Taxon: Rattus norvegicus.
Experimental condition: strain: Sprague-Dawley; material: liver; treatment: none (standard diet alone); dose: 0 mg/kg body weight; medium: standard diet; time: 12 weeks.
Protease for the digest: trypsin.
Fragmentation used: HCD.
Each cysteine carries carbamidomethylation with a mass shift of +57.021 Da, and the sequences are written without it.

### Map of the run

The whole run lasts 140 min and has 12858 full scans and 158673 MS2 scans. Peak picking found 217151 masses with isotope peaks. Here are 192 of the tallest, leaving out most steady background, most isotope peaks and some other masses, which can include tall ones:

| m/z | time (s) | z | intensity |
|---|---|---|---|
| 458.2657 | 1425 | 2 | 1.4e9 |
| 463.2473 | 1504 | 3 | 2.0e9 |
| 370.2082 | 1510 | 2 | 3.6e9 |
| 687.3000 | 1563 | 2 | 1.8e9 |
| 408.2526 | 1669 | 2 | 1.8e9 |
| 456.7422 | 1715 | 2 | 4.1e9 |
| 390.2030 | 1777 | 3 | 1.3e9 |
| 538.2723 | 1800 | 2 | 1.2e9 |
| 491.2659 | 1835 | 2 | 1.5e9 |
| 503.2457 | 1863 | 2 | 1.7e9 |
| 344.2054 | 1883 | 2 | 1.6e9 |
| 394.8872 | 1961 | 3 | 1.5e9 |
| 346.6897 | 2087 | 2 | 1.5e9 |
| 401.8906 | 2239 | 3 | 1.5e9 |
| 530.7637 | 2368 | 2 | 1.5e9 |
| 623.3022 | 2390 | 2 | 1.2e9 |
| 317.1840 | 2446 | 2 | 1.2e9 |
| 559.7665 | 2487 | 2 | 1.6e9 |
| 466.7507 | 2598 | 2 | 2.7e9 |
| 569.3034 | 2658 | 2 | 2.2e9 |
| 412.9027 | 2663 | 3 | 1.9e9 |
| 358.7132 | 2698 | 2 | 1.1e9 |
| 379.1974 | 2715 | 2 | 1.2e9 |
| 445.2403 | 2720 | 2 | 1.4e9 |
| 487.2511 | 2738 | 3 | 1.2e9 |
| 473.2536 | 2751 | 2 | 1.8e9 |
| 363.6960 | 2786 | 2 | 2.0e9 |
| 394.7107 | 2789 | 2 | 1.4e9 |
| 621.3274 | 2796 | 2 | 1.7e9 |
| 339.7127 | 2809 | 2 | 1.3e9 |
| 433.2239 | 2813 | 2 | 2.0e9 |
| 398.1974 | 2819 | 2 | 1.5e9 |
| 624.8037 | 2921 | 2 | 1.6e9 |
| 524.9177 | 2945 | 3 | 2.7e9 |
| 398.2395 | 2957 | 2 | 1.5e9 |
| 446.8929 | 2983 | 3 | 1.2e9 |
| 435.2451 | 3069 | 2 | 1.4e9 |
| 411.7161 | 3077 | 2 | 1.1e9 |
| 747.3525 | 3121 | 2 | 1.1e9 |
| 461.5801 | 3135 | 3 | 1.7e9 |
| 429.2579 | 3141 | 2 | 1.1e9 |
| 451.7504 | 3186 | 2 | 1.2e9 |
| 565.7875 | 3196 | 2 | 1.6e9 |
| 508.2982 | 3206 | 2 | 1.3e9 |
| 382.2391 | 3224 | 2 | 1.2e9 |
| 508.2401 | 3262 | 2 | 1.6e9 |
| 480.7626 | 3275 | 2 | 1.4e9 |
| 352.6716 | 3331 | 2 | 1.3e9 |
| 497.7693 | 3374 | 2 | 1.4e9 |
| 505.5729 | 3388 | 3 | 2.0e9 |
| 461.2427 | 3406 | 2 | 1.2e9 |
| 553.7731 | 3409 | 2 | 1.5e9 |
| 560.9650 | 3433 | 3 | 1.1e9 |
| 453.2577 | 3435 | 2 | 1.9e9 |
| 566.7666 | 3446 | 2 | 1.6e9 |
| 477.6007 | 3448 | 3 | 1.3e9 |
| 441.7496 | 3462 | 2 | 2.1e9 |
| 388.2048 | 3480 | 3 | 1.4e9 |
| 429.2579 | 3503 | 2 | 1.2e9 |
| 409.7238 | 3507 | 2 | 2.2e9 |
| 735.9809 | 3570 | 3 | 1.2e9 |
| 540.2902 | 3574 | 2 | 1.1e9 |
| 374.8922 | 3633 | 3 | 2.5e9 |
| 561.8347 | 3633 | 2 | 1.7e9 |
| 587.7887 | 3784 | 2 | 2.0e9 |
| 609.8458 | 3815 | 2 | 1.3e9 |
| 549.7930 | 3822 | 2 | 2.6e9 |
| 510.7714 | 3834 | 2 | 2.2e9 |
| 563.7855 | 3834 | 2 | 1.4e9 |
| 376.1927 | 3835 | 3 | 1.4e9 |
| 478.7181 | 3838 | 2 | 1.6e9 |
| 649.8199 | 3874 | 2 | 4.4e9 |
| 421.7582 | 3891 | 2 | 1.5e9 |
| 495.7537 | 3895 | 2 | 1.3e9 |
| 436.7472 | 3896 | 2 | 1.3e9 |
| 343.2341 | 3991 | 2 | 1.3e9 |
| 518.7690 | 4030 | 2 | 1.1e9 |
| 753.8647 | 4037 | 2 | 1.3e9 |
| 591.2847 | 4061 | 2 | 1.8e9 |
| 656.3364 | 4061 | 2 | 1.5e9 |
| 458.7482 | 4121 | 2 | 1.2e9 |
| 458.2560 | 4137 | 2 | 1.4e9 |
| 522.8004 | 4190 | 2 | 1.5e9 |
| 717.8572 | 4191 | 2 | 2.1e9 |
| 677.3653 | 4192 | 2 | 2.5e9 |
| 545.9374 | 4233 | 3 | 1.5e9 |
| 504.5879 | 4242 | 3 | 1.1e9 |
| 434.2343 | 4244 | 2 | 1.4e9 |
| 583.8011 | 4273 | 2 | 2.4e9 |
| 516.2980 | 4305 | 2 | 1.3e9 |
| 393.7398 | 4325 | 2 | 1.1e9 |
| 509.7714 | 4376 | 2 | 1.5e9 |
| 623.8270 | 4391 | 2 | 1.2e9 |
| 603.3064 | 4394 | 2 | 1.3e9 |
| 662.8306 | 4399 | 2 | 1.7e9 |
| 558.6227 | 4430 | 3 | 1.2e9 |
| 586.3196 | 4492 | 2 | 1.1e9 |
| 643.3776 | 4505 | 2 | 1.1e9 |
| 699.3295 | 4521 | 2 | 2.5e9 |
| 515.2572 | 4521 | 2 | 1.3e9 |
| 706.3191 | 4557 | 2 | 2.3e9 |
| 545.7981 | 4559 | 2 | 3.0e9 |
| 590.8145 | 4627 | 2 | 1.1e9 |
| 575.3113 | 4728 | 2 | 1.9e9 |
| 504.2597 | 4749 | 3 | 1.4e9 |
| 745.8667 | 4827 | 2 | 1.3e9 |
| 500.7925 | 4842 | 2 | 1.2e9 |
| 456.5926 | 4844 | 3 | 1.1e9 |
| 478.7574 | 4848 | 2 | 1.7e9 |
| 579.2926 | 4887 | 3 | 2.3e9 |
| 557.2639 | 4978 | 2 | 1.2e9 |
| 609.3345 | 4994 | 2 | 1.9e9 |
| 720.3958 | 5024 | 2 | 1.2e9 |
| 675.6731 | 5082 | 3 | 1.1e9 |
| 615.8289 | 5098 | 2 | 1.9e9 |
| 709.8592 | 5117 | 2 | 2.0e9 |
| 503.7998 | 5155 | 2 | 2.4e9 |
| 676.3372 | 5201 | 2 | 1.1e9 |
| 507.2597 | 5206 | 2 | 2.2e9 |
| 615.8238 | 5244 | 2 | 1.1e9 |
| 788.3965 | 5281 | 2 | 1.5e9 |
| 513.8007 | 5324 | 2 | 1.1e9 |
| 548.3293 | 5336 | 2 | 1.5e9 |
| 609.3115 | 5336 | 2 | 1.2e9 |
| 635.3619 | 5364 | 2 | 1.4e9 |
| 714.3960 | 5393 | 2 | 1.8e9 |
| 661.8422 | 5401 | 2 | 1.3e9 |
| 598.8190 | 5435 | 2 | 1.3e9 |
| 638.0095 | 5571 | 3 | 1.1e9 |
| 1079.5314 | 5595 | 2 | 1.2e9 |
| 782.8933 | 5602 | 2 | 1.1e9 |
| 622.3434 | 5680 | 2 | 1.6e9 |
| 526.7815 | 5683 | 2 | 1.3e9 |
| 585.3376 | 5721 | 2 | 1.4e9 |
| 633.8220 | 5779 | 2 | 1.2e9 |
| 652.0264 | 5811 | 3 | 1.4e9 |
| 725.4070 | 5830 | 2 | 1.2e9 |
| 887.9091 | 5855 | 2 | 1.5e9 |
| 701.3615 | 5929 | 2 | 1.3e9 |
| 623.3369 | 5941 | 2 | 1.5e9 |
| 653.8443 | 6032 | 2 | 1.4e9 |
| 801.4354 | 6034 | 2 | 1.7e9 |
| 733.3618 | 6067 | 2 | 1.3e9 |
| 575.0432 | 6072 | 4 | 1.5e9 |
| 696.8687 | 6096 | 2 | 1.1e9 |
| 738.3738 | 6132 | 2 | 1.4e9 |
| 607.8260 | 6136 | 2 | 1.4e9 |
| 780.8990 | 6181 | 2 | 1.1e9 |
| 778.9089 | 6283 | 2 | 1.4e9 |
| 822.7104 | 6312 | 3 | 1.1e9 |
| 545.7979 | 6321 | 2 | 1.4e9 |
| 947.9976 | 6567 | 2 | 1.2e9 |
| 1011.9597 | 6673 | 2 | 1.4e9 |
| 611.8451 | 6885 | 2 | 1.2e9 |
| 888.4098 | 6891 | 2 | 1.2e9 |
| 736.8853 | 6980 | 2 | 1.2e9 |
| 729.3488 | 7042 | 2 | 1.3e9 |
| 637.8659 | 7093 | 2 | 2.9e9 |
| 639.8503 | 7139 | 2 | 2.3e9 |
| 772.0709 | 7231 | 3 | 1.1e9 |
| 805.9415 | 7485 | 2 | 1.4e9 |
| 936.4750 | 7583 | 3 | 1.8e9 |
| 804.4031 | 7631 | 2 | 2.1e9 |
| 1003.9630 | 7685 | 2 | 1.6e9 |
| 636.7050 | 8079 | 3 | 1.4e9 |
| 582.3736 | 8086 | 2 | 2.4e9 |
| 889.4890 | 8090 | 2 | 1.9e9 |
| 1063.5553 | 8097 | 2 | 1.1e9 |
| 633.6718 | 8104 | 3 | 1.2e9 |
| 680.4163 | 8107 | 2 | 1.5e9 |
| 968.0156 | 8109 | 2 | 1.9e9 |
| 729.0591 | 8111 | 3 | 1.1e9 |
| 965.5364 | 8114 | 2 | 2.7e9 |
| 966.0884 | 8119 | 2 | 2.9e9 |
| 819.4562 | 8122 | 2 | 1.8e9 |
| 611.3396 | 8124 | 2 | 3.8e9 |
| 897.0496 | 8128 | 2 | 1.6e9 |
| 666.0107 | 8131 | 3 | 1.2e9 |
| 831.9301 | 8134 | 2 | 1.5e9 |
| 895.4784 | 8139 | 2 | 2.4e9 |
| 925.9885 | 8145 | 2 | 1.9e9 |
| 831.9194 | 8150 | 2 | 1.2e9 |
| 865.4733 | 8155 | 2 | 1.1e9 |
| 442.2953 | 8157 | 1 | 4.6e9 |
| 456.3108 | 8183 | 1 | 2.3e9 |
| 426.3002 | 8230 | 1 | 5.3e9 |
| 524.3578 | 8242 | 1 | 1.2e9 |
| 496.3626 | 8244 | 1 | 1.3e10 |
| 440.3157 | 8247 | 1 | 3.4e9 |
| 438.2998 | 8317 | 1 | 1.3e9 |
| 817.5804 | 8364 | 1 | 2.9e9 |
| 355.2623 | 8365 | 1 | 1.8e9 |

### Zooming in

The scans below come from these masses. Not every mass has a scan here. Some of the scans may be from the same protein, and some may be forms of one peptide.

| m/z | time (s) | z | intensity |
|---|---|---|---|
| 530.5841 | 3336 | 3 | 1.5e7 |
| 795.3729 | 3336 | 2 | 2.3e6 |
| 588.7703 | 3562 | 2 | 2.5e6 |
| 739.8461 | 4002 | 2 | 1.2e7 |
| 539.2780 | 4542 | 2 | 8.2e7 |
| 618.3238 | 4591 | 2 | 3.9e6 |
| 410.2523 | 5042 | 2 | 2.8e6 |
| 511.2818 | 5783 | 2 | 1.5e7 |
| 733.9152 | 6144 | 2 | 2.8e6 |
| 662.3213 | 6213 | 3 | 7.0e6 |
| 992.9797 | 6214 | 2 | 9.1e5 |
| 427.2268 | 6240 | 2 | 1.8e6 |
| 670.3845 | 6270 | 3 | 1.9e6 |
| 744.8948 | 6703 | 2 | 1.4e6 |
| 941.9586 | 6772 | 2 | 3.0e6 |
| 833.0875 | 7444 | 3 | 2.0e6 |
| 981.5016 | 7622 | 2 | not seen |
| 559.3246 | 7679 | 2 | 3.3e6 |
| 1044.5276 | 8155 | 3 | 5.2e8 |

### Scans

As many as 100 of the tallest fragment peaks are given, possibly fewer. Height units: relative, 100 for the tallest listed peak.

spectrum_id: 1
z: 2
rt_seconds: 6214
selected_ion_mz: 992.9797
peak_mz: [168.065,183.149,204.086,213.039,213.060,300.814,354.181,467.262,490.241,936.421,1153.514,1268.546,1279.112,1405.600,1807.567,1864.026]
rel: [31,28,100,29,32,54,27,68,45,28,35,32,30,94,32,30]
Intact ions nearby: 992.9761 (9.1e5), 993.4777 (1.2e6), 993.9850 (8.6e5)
Marked peaks: 490.241: y3 +WER; 1153.514: y9; 1268.546: y10 +D; 1405.600: y11 +H; 936.421: y15++; 467.262: b4; 183.149: a2
Peptide candidates:
1. LPQQIHDYLNASDWER [0.90]
From: Apolipoprotein B-100 (Apob, Q7TMA5)

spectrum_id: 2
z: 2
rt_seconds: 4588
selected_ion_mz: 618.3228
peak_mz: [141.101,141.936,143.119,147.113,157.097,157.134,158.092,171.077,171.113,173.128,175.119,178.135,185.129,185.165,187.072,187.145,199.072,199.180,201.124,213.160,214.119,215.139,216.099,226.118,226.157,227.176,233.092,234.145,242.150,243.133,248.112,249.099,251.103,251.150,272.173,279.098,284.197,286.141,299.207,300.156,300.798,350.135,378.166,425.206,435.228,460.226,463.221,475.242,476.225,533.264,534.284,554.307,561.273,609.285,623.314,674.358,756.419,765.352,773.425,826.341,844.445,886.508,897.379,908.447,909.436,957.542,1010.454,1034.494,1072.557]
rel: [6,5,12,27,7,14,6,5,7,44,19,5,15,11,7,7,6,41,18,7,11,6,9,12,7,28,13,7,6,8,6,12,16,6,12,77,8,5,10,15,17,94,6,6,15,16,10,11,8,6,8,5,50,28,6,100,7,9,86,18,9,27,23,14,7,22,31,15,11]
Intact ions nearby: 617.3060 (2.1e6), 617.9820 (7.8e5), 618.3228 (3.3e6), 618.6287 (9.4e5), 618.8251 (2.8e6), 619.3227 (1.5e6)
Marked peaks: 175.119: y1 +R; 460.226: y4 +NNG; 561.273: y5 +T; 674.358: y6 +L; 773.425: y7 +V; 886.508: y8 +L; 957.542: y9 +A; 279.098: b2 +YD; 350.135: b3 +A; 463.221: b4 +L; 158.092: y1-NH3; 251.103: a2; 157.134: internal AL-CO; 185.129: internal AL; 185.165: internal LV-CO; 187.072: internal DA; 187.145: internal LT-CO; 213.160: internal LV; 215.139: internal LT; 216.099: internal TN; 284.197: internal ALV; 300.156: internal DAL
Peptide candidates:
1. YDALVLTNNGR [0.99]
From: Apolipoprotein B-100 (Apob, Q7TMA5)
Likely co-fragmented peptide: ILLAGCPSYDK [z=2] - 147.113: y1; 227.176: b2; 609.285: y5; 826.341: y7; 897.379: y8; 1010.454: y9

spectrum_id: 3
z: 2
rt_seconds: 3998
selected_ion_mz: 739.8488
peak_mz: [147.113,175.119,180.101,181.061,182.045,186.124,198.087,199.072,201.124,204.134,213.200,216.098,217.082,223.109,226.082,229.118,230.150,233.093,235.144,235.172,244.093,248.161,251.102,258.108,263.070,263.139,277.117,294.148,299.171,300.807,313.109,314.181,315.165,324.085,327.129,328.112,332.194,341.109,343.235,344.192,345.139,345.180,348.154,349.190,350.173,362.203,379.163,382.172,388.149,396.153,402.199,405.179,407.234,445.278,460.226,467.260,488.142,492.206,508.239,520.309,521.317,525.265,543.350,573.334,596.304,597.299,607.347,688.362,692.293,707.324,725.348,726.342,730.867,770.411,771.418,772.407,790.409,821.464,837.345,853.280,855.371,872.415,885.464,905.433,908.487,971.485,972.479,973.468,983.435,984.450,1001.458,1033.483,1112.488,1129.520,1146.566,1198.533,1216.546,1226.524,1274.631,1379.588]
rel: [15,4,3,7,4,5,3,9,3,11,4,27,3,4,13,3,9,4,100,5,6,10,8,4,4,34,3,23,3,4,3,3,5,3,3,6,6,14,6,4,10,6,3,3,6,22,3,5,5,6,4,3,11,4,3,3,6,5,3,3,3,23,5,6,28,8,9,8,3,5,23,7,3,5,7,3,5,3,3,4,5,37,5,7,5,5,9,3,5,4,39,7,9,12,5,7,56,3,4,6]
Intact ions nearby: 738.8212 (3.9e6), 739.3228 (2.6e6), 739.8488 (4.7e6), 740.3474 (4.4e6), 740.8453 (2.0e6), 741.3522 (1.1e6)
Marked peaks: 147.113: y1 +K; 248.161: y2 +T; 362.203: y3 +N; 525.265: y4 +Y; 596.304: y5 +A; 725.348: y6 +E; 872.415: y7 +F; 1001.458: y8 +E; 1129.520: y9 +Q; 1216.546: y10 +S; 263.139: b2 +VY; 350.173: b3 +S; 230.150: y2-H2O; 344.192: y3-H2O; 345.180: y3-NH3; 508.239: y4-NH3; 1112.488: y9-NH3; 1198.533: y10-H2O; 235.144: a2; 198.087: internal SQ-H2O; 216.098: internal SQ; 223.109: internal YS-CO; 233.093: internal YS-H2O; 251.102: internal YS; 258.108: internal QE; 277.117: internal EF; 327.129: internal SQE-H2O; 345.139: internal SQE; 348.154: internal FEA; 379.163: internal YSQ; 405.179: internal QEF; 492.206: internal SQEF
Peptide candidates:
1. VYSQEFEAYNTK [0.90]
From: Apolipoprotein B-100 (Apob, Q7TMA5)

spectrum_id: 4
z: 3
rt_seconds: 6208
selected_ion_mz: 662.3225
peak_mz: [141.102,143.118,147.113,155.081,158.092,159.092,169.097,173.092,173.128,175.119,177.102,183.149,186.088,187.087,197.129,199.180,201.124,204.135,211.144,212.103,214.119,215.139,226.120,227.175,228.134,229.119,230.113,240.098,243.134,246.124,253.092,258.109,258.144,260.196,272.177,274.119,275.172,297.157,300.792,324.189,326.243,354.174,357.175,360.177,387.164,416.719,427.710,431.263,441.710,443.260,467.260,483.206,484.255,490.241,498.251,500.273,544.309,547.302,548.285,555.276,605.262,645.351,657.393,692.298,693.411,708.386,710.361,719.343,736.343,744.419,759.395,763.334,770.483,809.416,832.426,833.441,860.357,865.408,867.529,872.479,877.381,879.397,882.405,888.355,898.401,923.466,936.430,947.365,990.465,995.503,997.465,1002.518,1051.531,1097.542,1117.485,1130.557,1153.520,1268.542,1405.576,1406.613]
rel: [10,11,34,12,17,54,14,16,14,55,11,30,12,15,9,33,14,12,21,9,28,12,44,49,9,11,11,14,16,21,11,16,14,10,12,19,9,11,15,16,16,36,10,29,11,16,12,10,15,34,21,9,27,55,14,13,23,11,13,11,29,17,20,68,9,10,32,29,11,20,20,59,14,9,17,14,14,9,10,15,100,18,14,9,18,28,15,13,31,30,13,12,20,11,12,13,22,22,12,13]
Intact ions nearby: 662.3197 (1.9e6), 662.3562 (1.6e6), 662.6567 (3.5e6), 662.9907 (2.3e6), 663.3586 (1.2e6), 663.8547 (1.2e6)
The same neutral mass as scan 1, in a different charge state and at about the same time. The peaks in common include scan 1's b4, y3, y9, y10 and y15++.
Marked peaks: 175.119: y1 +R; 490.241: y3 +WE; 605.262: y4 +D; 692.298: y5 +S; 763.334: y6 +A; 877.381: y7 +N; 990.465: y8 +L; 1153.520: y9 +Y; 1268.542: y10 +D; 936.430: y15++; 211.144: b2 +LP; 467.260: b4 +QQ; 832.426: b7 +IHD; 416.719: b7++; 995.503: b8 +Y; 498.251: b8++; 158.092: y1-NH3; 860.357: y7-NH3; 879.397: y14-NH3++; 183.149: a2; 354.174: internal PQQ; 719.343: internal PQQIHD; 159.092: imm W
Peptide candidates:
1. LPQQIHDYLNASDWER [0.99]
From: Apolipoprotein B-100 (Apob, Q7TMA5)

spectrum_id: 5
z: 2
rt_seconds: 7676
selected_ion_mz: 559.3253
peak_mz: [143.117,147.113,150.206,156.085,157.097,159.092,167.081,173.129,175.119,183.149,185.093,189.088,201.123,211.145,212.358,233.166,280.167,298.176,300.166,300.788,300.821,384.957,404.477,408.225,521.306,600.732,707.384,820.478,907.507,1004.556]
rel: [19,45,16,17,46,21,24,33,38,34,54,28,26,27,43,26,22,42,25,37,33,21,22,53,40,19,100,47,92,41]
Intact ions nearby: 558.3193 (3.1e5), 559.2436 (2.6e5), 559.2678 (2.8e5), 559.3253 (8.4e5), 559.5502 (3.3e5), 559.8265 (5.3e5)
Marked peaks: 147.113: y1 +K; 408.225: y3 +NF; 521.306: y4 +I; 707.384: y5 +W; 820.478: y6 +I; 907.507: y7 +S; 1004.556: y8 +P; 211.145: b2 +IP; 298.176: b3 +S; 280.167: b3-H2O; 183.149: a2; 157.097: internal PS-CO; 167.081: internal PS-H2O; 173.129: internal SI-CO; 185.093: internal PS; 201.123: internal SI; 159.092: imm W
Peptide candidates:
1. IPSIWINFK [0.99]
From: Apolipoprotein B-100 (Apob, Q7TMA5)

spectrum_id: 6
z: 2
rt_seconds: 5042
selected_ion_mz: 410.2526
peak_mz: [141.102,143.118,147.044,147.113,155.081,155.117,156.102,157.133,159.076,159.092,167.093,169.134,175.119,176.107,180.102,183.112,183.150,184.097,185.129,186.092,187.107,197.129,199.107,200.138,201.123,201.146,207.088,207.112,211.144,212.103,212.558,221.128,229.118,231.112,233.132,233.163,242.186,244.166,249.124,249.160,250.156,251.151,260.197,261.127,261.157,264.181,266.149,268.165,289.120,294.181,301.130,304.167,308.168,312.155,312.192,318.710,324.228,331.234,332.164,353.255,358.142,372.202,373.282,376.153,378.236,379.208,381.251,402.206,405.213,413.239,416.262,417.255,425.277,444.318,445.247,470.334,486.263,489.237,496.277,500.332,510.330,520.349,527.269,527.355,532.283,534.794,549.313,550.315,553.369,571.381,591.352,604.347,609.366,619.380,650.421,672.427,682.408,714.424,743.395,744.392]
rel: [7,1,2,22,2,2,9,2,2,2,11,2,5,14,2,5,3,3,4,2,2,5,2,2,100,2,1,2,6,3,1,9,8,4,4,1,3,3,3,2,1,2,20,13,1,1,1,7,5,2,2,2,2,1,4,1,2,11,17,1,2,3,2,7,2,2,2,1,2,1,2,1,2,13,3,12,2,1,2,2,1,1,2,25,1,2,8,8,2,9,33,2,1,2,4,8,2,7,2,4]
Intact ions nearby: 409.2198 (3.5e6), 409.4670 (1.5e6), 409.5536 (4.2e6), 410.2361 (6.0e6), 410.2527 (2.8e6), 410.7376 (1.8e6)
Marked peaks: 147.113: y1 +K; 260.197: y2 +L; 373.282: y3 +L; 470.334: y4 +P; 571.381: y5 +T; 672.427: y6 +T; 249.124: b2 +FT; 242.186: y2-H2O; 553.369: y5-H2O; 231.112: b2-H2O; 332.164: b3-H2O; 221.128: a2
Peptide candidates:
1. FTTPLLK [0.90]
From: Apolipoprotein B-100 (Apob, Q7TMA5)

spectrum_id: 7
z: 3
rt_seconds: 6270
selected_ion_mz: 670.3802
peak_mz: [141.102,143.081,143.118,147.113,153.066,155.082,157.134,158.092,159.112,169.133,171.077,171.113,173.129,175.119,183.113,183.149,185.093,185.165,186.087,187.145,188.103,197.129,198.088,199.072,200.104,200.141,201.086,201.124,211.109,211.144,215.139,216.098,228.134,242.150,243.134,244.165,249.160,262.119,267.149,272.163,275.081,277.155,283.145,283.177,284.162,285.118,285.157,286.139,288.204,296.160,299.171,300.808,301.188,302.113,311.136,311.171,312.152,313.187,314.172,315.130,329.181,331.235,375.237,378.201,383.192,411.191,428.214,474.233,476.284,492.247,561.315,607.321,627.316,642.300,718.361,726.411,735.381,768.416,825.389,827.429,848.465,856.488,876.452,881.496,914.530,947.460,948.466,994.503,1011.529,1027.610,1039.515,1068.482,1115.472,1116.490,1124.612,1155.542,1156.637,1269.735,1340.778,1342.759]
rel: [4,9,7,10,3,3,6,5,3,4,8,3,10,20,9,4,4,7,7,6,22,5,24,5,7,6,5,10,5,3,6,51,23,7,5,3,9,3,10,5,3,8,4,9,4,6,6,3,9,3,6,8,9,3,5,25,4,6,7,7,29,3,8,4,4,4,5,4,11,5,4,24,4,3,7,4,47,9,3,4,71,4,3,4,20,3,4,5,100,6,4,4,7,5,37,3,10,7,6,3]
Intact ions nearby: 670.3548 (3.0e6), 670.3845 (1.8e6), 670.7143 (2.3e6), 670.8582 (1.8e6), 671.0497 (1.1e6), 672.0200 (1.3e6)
Marked peaks: 147.113: y1 +K; 331.235: y3 +AL; 914.530: y8; 1027.610: y9 +L; 1269.735: y11 +LE; 1340.778: y12 +A; 228.134: b2 +IN; 299.171: b3 +A; 428.214: b4 +E; 272.163: y5-H2O++; 726.411: y13-NH3++; 211.109: b2-NH3; 411.191: b4-NH3; 200.141: a2
Peptide candidates:
1. INAEIQALELPQKTEALK [0.90]
From: Apolipoprotein B-100 (Apob, Q7TMA5)

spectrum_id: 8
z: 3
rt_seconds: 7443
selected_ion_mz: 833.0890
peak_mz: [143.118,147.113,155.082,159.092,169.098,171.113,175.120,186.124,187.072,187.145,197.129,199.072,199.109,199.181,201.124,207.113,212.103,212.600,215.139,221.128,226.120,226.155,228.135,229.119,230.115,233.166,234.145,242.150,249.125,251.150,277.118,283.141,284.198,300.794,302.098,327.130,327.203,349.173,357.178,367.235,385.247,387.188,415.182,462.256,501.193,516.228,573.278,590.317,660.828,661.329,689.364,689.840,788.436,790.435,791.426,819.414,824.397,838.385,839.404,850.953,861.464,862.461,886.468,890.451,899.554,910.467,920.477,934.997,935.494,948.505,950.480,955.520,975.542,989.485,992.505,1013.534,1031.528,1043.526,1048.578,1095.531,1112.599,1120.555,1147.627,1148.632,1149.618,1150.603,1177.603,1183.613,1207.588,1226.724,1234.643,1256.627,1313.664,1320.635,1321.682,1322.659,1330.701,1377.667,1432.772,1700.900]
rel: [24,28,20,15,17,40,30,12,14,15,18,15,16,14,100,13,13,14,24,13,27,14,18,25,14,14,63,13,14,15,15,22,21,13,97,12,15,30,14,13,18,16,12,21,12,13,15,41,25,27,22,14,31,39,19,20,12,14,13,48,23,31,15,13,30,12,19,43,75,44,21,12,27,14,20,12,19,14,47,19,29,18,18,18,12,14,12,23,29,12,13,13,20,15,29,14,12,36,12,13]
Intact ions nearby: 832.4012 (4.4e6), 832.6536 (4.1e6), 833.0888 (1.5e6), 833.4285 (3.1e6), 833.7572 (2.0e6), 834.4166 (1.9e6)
Marked peaks: 147.113: y1 +K; 234.145: y2 +S; 349.173: y3 +D; 462.256: y4 +L; 590.317: y5 +Q; 790.435: y7 +TV; 861.464: y8 +A; 948.505: y9 +S; 1095.531: y10 +M(+15.99); 1320.635: y12 +PQ; 660.828: y12++; 1377.667: y13 +G; 171.113: b2 +GL; 284.198: b3 +L; 385.247: b4 +T; 1177.603: b12; 1313.664: y13-CH4SO; 367.235: b4-H2O; 989.485: b10-H2O; 143.118: a2; 1149.618: a12; 242.150: internal ALG; 283.141: internal GPQ; 357.178: internal QLD; 661.329: y12++ isotope
Peptide candidates:
1. GLLTFETSSALGPQM(+15.99)SATVQLDSK [0.99]
From: Apolipoprotein B-100 (Apob, Q7TMA5)

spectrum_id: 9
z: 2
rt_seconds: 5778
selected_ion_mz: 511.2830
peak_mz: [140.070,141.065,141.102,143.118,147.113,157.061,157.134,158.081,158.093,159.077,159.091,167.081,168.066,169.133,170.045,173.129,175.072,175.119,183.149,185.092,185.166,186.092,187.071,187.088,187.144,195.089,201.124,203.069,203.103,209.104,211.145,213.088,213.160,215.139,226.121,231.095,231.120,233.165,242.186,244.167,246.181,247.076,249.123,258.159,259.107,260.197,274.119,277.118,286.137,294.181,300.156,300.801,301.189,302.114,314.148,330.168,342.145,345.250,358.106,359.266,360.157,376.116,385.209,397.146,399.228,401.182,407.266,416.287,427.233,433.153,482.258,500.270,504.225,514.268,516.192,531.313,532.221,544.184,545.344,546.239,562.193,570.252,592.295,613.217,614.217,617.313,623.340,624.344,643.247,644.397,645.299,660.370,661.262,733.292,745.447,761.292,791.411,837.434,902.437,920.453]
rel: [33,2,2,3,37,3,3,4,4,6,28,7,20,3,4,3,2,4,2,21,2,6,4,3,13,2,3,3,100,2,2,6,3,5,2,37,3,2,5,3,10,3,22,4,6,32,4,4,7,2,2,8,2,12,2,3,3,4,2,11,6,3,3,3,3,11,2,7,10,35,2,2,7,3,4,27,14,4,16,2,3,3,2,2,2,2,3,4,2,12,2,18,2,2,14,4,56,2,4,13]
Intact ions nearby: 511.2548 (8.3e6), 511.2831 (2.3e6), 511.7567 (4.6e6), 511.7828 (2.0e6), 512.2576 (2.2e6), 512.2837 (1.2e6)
Marked peaks: 147.113: y1 +K; 246.181: y2 +V; 345.250: y3 +V; 416.287: y4 +A; 531.313: y5 +D; 644.397: y6 +I; 745.447: y7 +T; 277.118: b2 +EF; 259.107: b2-H2O; 360.157: b3-H2O; 249.123: a2
Peptide candidates:
1. EFTIDAVVK [0.99]
From: Apolipoprotein B-100 (Apob, Q7TMA5)
Likely co-fragmented peptide: TEMDWVLK [z=2] - 260.197: y2; 359.266: y3; 545.344: y4; 660.370: y5; 791.411: y6; 920.453: y7

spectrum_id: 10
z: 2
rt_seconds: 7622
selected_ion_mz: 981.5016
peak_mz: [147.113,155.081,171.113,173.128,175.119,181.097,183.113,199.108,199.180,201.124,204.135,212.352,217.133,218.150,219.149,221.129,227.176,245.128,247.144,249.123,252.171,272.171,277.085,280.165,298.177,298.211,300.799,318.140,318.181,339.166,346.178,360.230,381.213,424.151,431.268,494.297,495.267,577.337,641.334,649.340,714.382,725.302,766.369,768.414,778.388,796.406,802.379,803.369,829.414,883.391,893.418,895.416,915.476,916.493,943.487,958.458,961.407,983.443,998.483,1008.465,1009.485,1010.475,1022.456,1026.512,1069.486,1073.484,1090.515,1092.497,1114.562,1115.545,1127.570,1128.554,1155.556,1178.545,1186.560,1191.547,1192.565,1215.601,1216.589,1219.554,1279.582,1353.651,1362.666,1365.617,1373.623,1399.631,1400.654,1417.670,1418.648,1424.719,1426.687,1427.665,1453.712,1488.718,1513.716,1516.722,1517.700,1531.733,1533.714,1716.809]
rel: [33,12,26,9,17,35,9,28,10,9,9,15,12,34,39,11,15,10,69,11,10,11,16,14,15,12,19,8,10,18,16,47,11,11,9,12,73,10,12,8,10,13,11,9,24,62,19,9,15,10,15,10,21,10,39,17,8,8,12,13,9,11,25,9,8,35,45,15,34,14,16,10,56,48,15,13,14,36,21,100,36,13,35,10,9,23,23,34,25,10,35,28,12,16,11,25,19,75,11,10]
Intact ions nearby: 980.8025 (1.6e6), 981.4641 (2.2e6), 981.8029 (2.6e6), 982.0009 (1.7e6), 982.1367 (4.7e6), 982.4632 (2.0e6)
Marked peaks: 147.113: y1 +K; 204.135: y2 +G; 802.379: y8; 1073.484: y11 +GVD; 1186.560: y12 +L; 1531.733: y15 +PFT; 766.369: y15++; 247.144: b2 +FV; 360.230: b3 +L; 431.268: b4 +A; 1417.670: y14-NH3; 1513.716: y15-H2O; 219.149: a2
Peptide candidates:
1. FVLAPFTLGVDTHTSGDGK [0.90]
From: Apolipoprotein B-100 (Apob, Q7TMA5)

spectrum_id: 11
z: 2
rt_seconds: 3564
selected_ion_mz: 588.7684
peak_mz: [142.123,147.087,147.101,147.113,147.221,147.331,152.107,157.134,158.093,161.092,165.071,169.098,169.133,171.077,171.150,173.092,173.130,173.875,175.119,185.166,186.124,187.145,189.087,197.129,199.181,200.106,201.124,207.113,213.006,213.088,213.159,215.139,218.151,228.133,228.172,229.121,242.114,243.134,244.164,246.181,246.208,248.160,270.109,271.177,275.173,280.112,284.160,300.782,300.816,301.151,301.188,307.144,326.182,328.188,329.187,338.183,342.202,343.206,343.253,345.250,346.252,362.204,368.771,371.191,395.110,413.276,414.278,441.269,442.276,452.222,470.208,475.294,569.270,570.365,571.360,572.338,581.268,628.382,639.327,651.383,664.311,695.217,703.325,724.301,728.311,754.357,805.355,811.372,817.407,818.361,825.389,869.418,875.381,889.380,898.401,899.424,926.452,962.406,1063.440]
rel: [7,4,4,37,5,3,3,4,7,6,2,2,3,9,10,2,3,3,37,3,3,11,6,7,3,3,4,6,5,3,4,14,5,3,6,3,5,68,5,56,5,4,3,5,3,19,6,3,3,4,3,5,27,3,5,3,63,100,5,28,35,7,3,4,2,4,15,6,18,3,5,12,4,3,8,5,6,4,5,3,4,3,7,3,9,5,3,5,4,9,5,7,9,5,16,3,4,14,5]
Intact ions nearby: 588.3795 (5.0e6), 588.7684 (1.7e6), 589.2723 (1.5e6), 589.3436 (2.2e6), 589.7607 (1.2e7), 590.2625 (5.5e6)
Marked peaks: 175.119: y1 +R; 338.183: y2 +Y; 452.222: y3 +N; 581.268: y4 +E; 728.311: y5 +M(+15.99); 875.381: y6 +F; 962.406: y7 +S; 1063.440: y8 +T; 215.139: b2 +LT; 158.093: y1-NH3; 811.372: y6-CH4SO; 898.401: y7-CH4SO; 197.129: b2-H2O; 284.160: b3-H2O; 187.145: a2
Peptide candidates:
1. LTSFM(+15.99)ENYR [0.90]
From: Apolipoprotein B-100 (Apob, Q7TMA5)

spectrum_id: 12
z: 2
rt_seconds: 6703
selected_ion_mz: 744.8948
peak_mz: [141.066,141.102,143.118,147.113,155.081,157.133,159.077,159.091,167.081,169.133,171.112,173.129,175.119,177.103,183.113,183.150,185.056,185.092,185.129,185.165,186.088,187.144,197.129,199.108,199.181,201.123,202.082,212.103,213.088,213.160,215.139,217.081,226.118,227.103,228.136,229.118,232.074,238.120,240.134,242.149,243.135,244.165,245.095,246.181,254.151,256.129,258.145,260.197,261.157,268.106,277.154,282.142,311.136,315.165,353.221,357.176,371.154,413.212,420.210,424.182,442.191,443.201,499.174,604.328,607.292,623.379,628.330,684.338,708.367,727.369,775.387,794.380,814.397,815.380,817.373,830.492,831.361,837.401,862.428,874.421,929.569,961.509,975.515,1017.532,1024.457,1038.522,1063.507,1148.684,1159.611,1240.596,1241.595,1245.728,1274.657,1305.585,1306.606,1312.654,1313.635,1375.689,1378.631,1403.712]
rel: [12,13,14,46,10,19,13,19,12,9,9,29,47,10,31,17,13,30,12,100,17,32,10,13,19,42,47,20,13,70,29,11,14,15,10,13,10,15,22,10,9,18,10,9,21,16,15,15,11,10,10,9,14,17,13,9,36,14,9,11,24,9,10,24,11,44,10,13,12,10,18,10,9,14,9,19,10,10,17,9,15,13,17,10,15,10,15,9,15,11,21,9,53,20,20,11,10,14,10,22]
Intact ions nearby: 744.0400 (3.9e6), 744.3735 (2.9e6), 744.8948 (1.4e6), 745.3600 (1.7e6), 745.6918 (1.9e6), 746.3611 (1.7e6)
Marked peaks: 147.113: y1 +K; 420.210: y4 +DSA; 604.328: y6 +AL; 830.492: y8 +LI; 929.569: y9 +V; 1159.611: y11 +N(+0.98)D; 1274.657: y12 +D; 1375.689: y13 +T; 215.139: b2 +IT; 201.123: y2-NH3; 197.129: b2-H2O; 187.144: a2
Peptide candidates:
1. ITDN(+0.98)DVLIALDSAK [0.98]
From: Apolipoprotein B-100 (Apob, Q7TMA5)

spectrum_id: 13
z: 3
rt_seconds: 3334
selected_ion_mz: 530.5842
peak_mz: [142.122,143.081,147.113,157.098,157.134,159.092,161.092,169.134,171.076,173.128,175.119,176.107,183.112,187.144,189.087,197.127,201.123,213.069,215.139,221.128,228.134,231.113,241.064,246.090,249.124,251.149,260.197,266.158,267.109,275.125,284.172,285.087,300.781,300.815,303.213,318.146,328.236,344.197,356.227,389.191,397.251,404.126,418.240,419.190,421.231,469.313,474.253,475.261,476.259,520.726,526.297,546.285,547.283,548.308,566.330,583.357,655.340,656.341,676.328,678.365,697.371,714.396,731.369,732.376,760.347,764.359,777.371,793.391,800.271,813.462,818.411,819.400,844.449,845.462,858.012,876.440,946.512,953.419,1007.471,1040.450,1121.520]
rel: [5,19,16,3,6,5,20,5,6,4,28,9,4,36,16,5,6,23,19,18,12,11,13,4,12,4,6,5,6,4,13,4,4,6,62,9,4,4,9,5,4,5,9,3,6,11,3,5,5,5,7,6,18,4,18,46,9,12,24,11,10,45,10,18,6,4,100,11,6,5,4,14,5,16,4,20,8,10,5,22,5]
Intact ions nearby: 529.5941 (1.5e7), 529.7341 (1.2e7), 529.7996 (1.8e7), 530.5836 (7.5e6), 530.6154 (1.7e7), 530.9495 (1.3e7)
Marked peaks: 147.113: y1 +K; 284.172: y2 +H; 421.231: y3 +H; 678.365: y6 +GSL; 793.391: y7 +D; 953.419: y8 +C; 1040.450: y9 +S; 520.726: y9++; 189.087: b2 +ST; 266.158: y2-H2O; 171.076: b2-H2O; 318.146: b3-H2O; 419.190: b4-H2O; 161.092: a2
Peptide candidates:
1. STFTLSCDGSLHHK [0.99]
From: Apolipoprotein B-100 (Apob, Q7TMA5)
Likely co-fragmented peptide: KGVAINMVTEEDKR [z=3] - 175.119: y1; 303.213: y2; 356.227: b4; 418.240: y3; 469.313: b5; 547.283: y4; 583.357: b6; 676.328: y5; 714.396: b7; 777.371: y6; 813.462: b8; 876.440: y7; 1007.471: y8; 1121.520: y9

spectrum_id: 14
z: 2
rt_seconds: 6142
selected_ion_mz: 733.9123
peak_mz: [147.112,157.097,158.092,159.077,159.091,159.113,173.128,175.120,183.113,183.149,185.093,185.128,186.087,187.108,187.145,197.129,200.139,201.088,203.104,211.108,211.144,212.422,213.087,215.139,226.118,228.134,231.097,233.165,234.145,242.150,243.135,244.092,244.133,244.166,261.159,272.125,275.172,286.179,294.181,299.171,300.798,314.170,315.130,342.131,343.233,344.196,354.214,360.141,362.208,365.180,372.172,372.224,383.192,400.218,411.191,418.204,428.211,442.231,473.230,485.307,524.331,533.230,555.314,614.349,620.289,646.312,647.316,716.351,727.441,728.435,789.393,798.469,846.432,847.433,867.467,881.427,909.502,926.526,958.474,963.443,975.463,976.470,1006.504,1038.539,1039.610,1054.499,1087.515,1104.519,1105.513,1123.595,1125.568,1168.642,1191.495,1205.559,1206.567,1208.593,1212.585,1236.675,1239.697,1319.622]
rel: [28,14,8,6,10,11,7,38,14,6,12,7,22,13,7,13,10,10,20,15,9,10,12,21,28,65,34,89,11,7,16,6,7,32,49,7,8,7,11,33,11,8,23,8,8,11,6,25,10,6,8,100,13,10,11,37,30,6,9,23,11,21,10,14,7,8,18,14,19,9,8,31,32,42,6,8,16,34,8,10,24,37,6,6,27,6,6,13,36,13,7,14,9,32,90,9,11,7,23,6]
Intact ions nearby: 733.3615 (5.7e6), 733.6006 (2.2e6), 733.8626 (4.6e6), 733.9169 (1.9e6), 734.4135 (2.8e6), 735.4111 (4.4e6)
Against scan 7, this peptide measures about 542.31 Da lighter. The peaks in common include that scan's b2, b3, b4 and y1. Moved by the same mass: scan 7's y8 to 372.224 (y3 here), y9 to 485.307 (y4 here), y11 to 727.441 (y6 here), y12 to 798.469 (y7 here).
Marked peaks: 147.112: y1 +K; 275.172: y2 +Q; 372.224: y3 +P; 485.307: y4 +L; 614.349: y5 +E; 727.441: y6 +L; 798.469: y7 +A; 926.526: y8 +Q; 1039.610: y9 +I; 1168.642: y10 +E; 1239.697: y11 +A; 228.134: b2 +IN; 299.171: b3 +A; 428.211: b4 +E; 354.214: y3-H2O; 909.502: y8-NH3; 211.108: b2-NH3; 411.191: b4-NH3; 200.139: a2; 400.218: a4; 314.170: internal AEI; 315.130: internal NAE; 442.231: internal AEIQ
Peptide candidates:
1. INAEIQALELPQK [0.99]
From: Apolipoprotein B-100 (Apob, Q7TMA5)
Likely co-fragmented peptide: FLTEELSLDQDR [z=2] - 175.120: y1; 261.159: b2; 362.208: b3; 418.204: y3; 533.230: y4; 620.289: b5; 646.312: y5; 846.432: y7; 1104.519: y9; 1205.559: y10

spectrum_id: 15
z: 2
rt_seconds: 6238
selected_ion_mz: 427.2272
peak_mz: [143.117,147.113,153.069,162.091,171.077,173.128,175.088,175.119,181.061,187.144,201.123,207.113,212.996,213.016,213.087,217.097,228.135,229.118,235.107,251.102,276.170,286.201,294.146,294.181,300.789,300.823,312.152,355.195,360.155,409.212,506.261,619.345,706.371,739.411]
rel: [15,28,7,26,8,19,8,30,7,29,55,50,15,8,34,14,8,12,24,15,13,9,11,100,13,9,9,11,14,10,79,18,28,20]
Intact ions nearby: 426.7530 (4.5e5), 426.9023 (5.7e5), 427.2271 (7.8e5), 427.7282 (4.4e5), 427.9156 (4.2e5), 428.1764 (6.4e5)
Marked peaks: 147.113: y1 +K; 294.181: y2 +F; 409.212: y3 +D; 506.261: y4 +P; 619.345: y5 +L; 706.371: y6 +S; 235.107: b2 +FS; 276.170: y2-H2O; 217.097: b2-H2O; 207.113: a2; 173.128: internal SL-CO; 201.123: internal SL; 213.087: internal PD; 360.155: internal PDF
Peptide candidates:
1. FSLPDFK [0.99]
From: Apolipoprotein B-100 (Apob, Q7TMA5)

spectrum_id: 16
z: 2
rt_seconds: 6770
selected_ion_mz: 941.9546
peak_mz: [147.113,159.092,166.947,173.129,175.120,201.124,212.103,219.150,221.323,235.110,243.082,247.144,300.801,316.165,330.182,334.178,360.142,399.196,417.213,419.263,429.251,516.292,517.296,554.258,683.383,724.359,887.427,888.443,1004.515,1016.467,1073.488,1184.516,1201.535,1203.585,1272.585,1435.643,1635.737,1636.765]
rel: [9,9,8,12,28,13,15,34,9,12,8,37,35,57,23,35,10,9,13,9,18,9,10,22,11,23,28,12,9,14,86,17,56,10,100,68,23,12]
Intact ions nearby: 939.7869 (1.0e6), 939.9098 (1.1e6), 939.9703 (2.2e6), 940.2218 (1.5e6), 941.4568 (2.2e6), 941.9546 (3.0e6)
Marked peaks: 175.120: y1 +R; 554.258: y4 +SYE; 724.359: y6 +GL; 887.427: y7 +Y; 1016.467: y8 +E; 1073.488: y9 +G; 1201.535: y10 +Q; 1272.585: y11 +A; 1435.643: y12 +Y; 1635.737: y14 +SL; 247.144: b2 +VF; 334.178: b3 +S; 1184.516: y10-NH3; 316.165: b3-H2O; 429.251: b4-H2O; 219.150: a2; 173.129: internal SL-CO; 201.124: internal SL; 235.110: internal FS
Peptide candidates:
1. VFSLYAQGEYGLSYER with an M+1 precursor [0.99]
From: Apolipoprotein B-100 (Apob, Q7TMA5)

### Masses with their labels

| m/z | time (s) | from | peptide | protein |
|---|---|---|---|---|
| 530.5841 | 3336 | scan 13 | STFTLSCDGSLHHK | Apob |
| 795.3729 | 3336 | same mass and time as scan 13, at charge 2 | STFTLSCDGSLHHK | Apob |
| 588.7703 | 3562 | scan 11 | LTSFM(+15.99)ENYR | Apob |
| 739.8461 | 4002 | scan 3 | VYSQEFEAYNTK | Apob |
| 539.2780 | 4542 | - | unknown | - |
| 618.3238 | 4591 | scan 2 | YDALVLTNNGR | Apob |
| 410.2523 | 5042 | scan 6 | FTTPLLK | Apob |
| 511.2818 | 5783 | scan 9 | EFTIDAVVK | Apob |
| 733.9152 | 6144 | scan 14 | INAEIQALELPQK | Apob |
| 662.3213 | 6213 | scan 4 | LPQQIHDYLNASDWER | Apob |
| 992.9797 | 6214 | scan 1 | LPQQIHDYLNASDWER | Apob |
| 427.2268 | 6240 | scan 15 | FSLPDFK | Apob |
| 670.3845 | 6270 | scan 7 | INAEIQALELPQKTEALK | Apob |
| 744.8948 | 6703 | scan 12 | ITDN(+0.98)DVLIALDSAK | Apob |
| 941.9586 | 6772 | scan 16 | VFSLYAQGEYGLSYER with an M+1 precursor | Apob |
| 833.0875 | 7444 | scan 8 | GLLTFETSSALGPQM(+15.99)SATVQLDSK | Apob |
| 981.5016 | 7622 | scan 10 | FVLAPFTLGVDTHTSGDGK | Apob |
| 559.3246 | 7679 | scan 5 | IPSIWINFK | Apob |
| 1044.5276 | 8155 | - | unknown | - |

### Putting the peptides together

- Scans 1, 2, 3, 4, 5, 6, 7, 8, 9, 10, 11, 12, 13, 14, 15 and 16: 15 peptides of Apolipoprotein B-100 (Apob, Q7TMA5). These scans cover residues 1384-1397, 1419-1442, 1460-1475, 1771-1781, 1867-1885, 1960-1971, 2018-2026, 2085-2100, 2109-2131, 2417-2434, 2588-2596, 3104-3110 and 3278-3284 of its 4743 residues.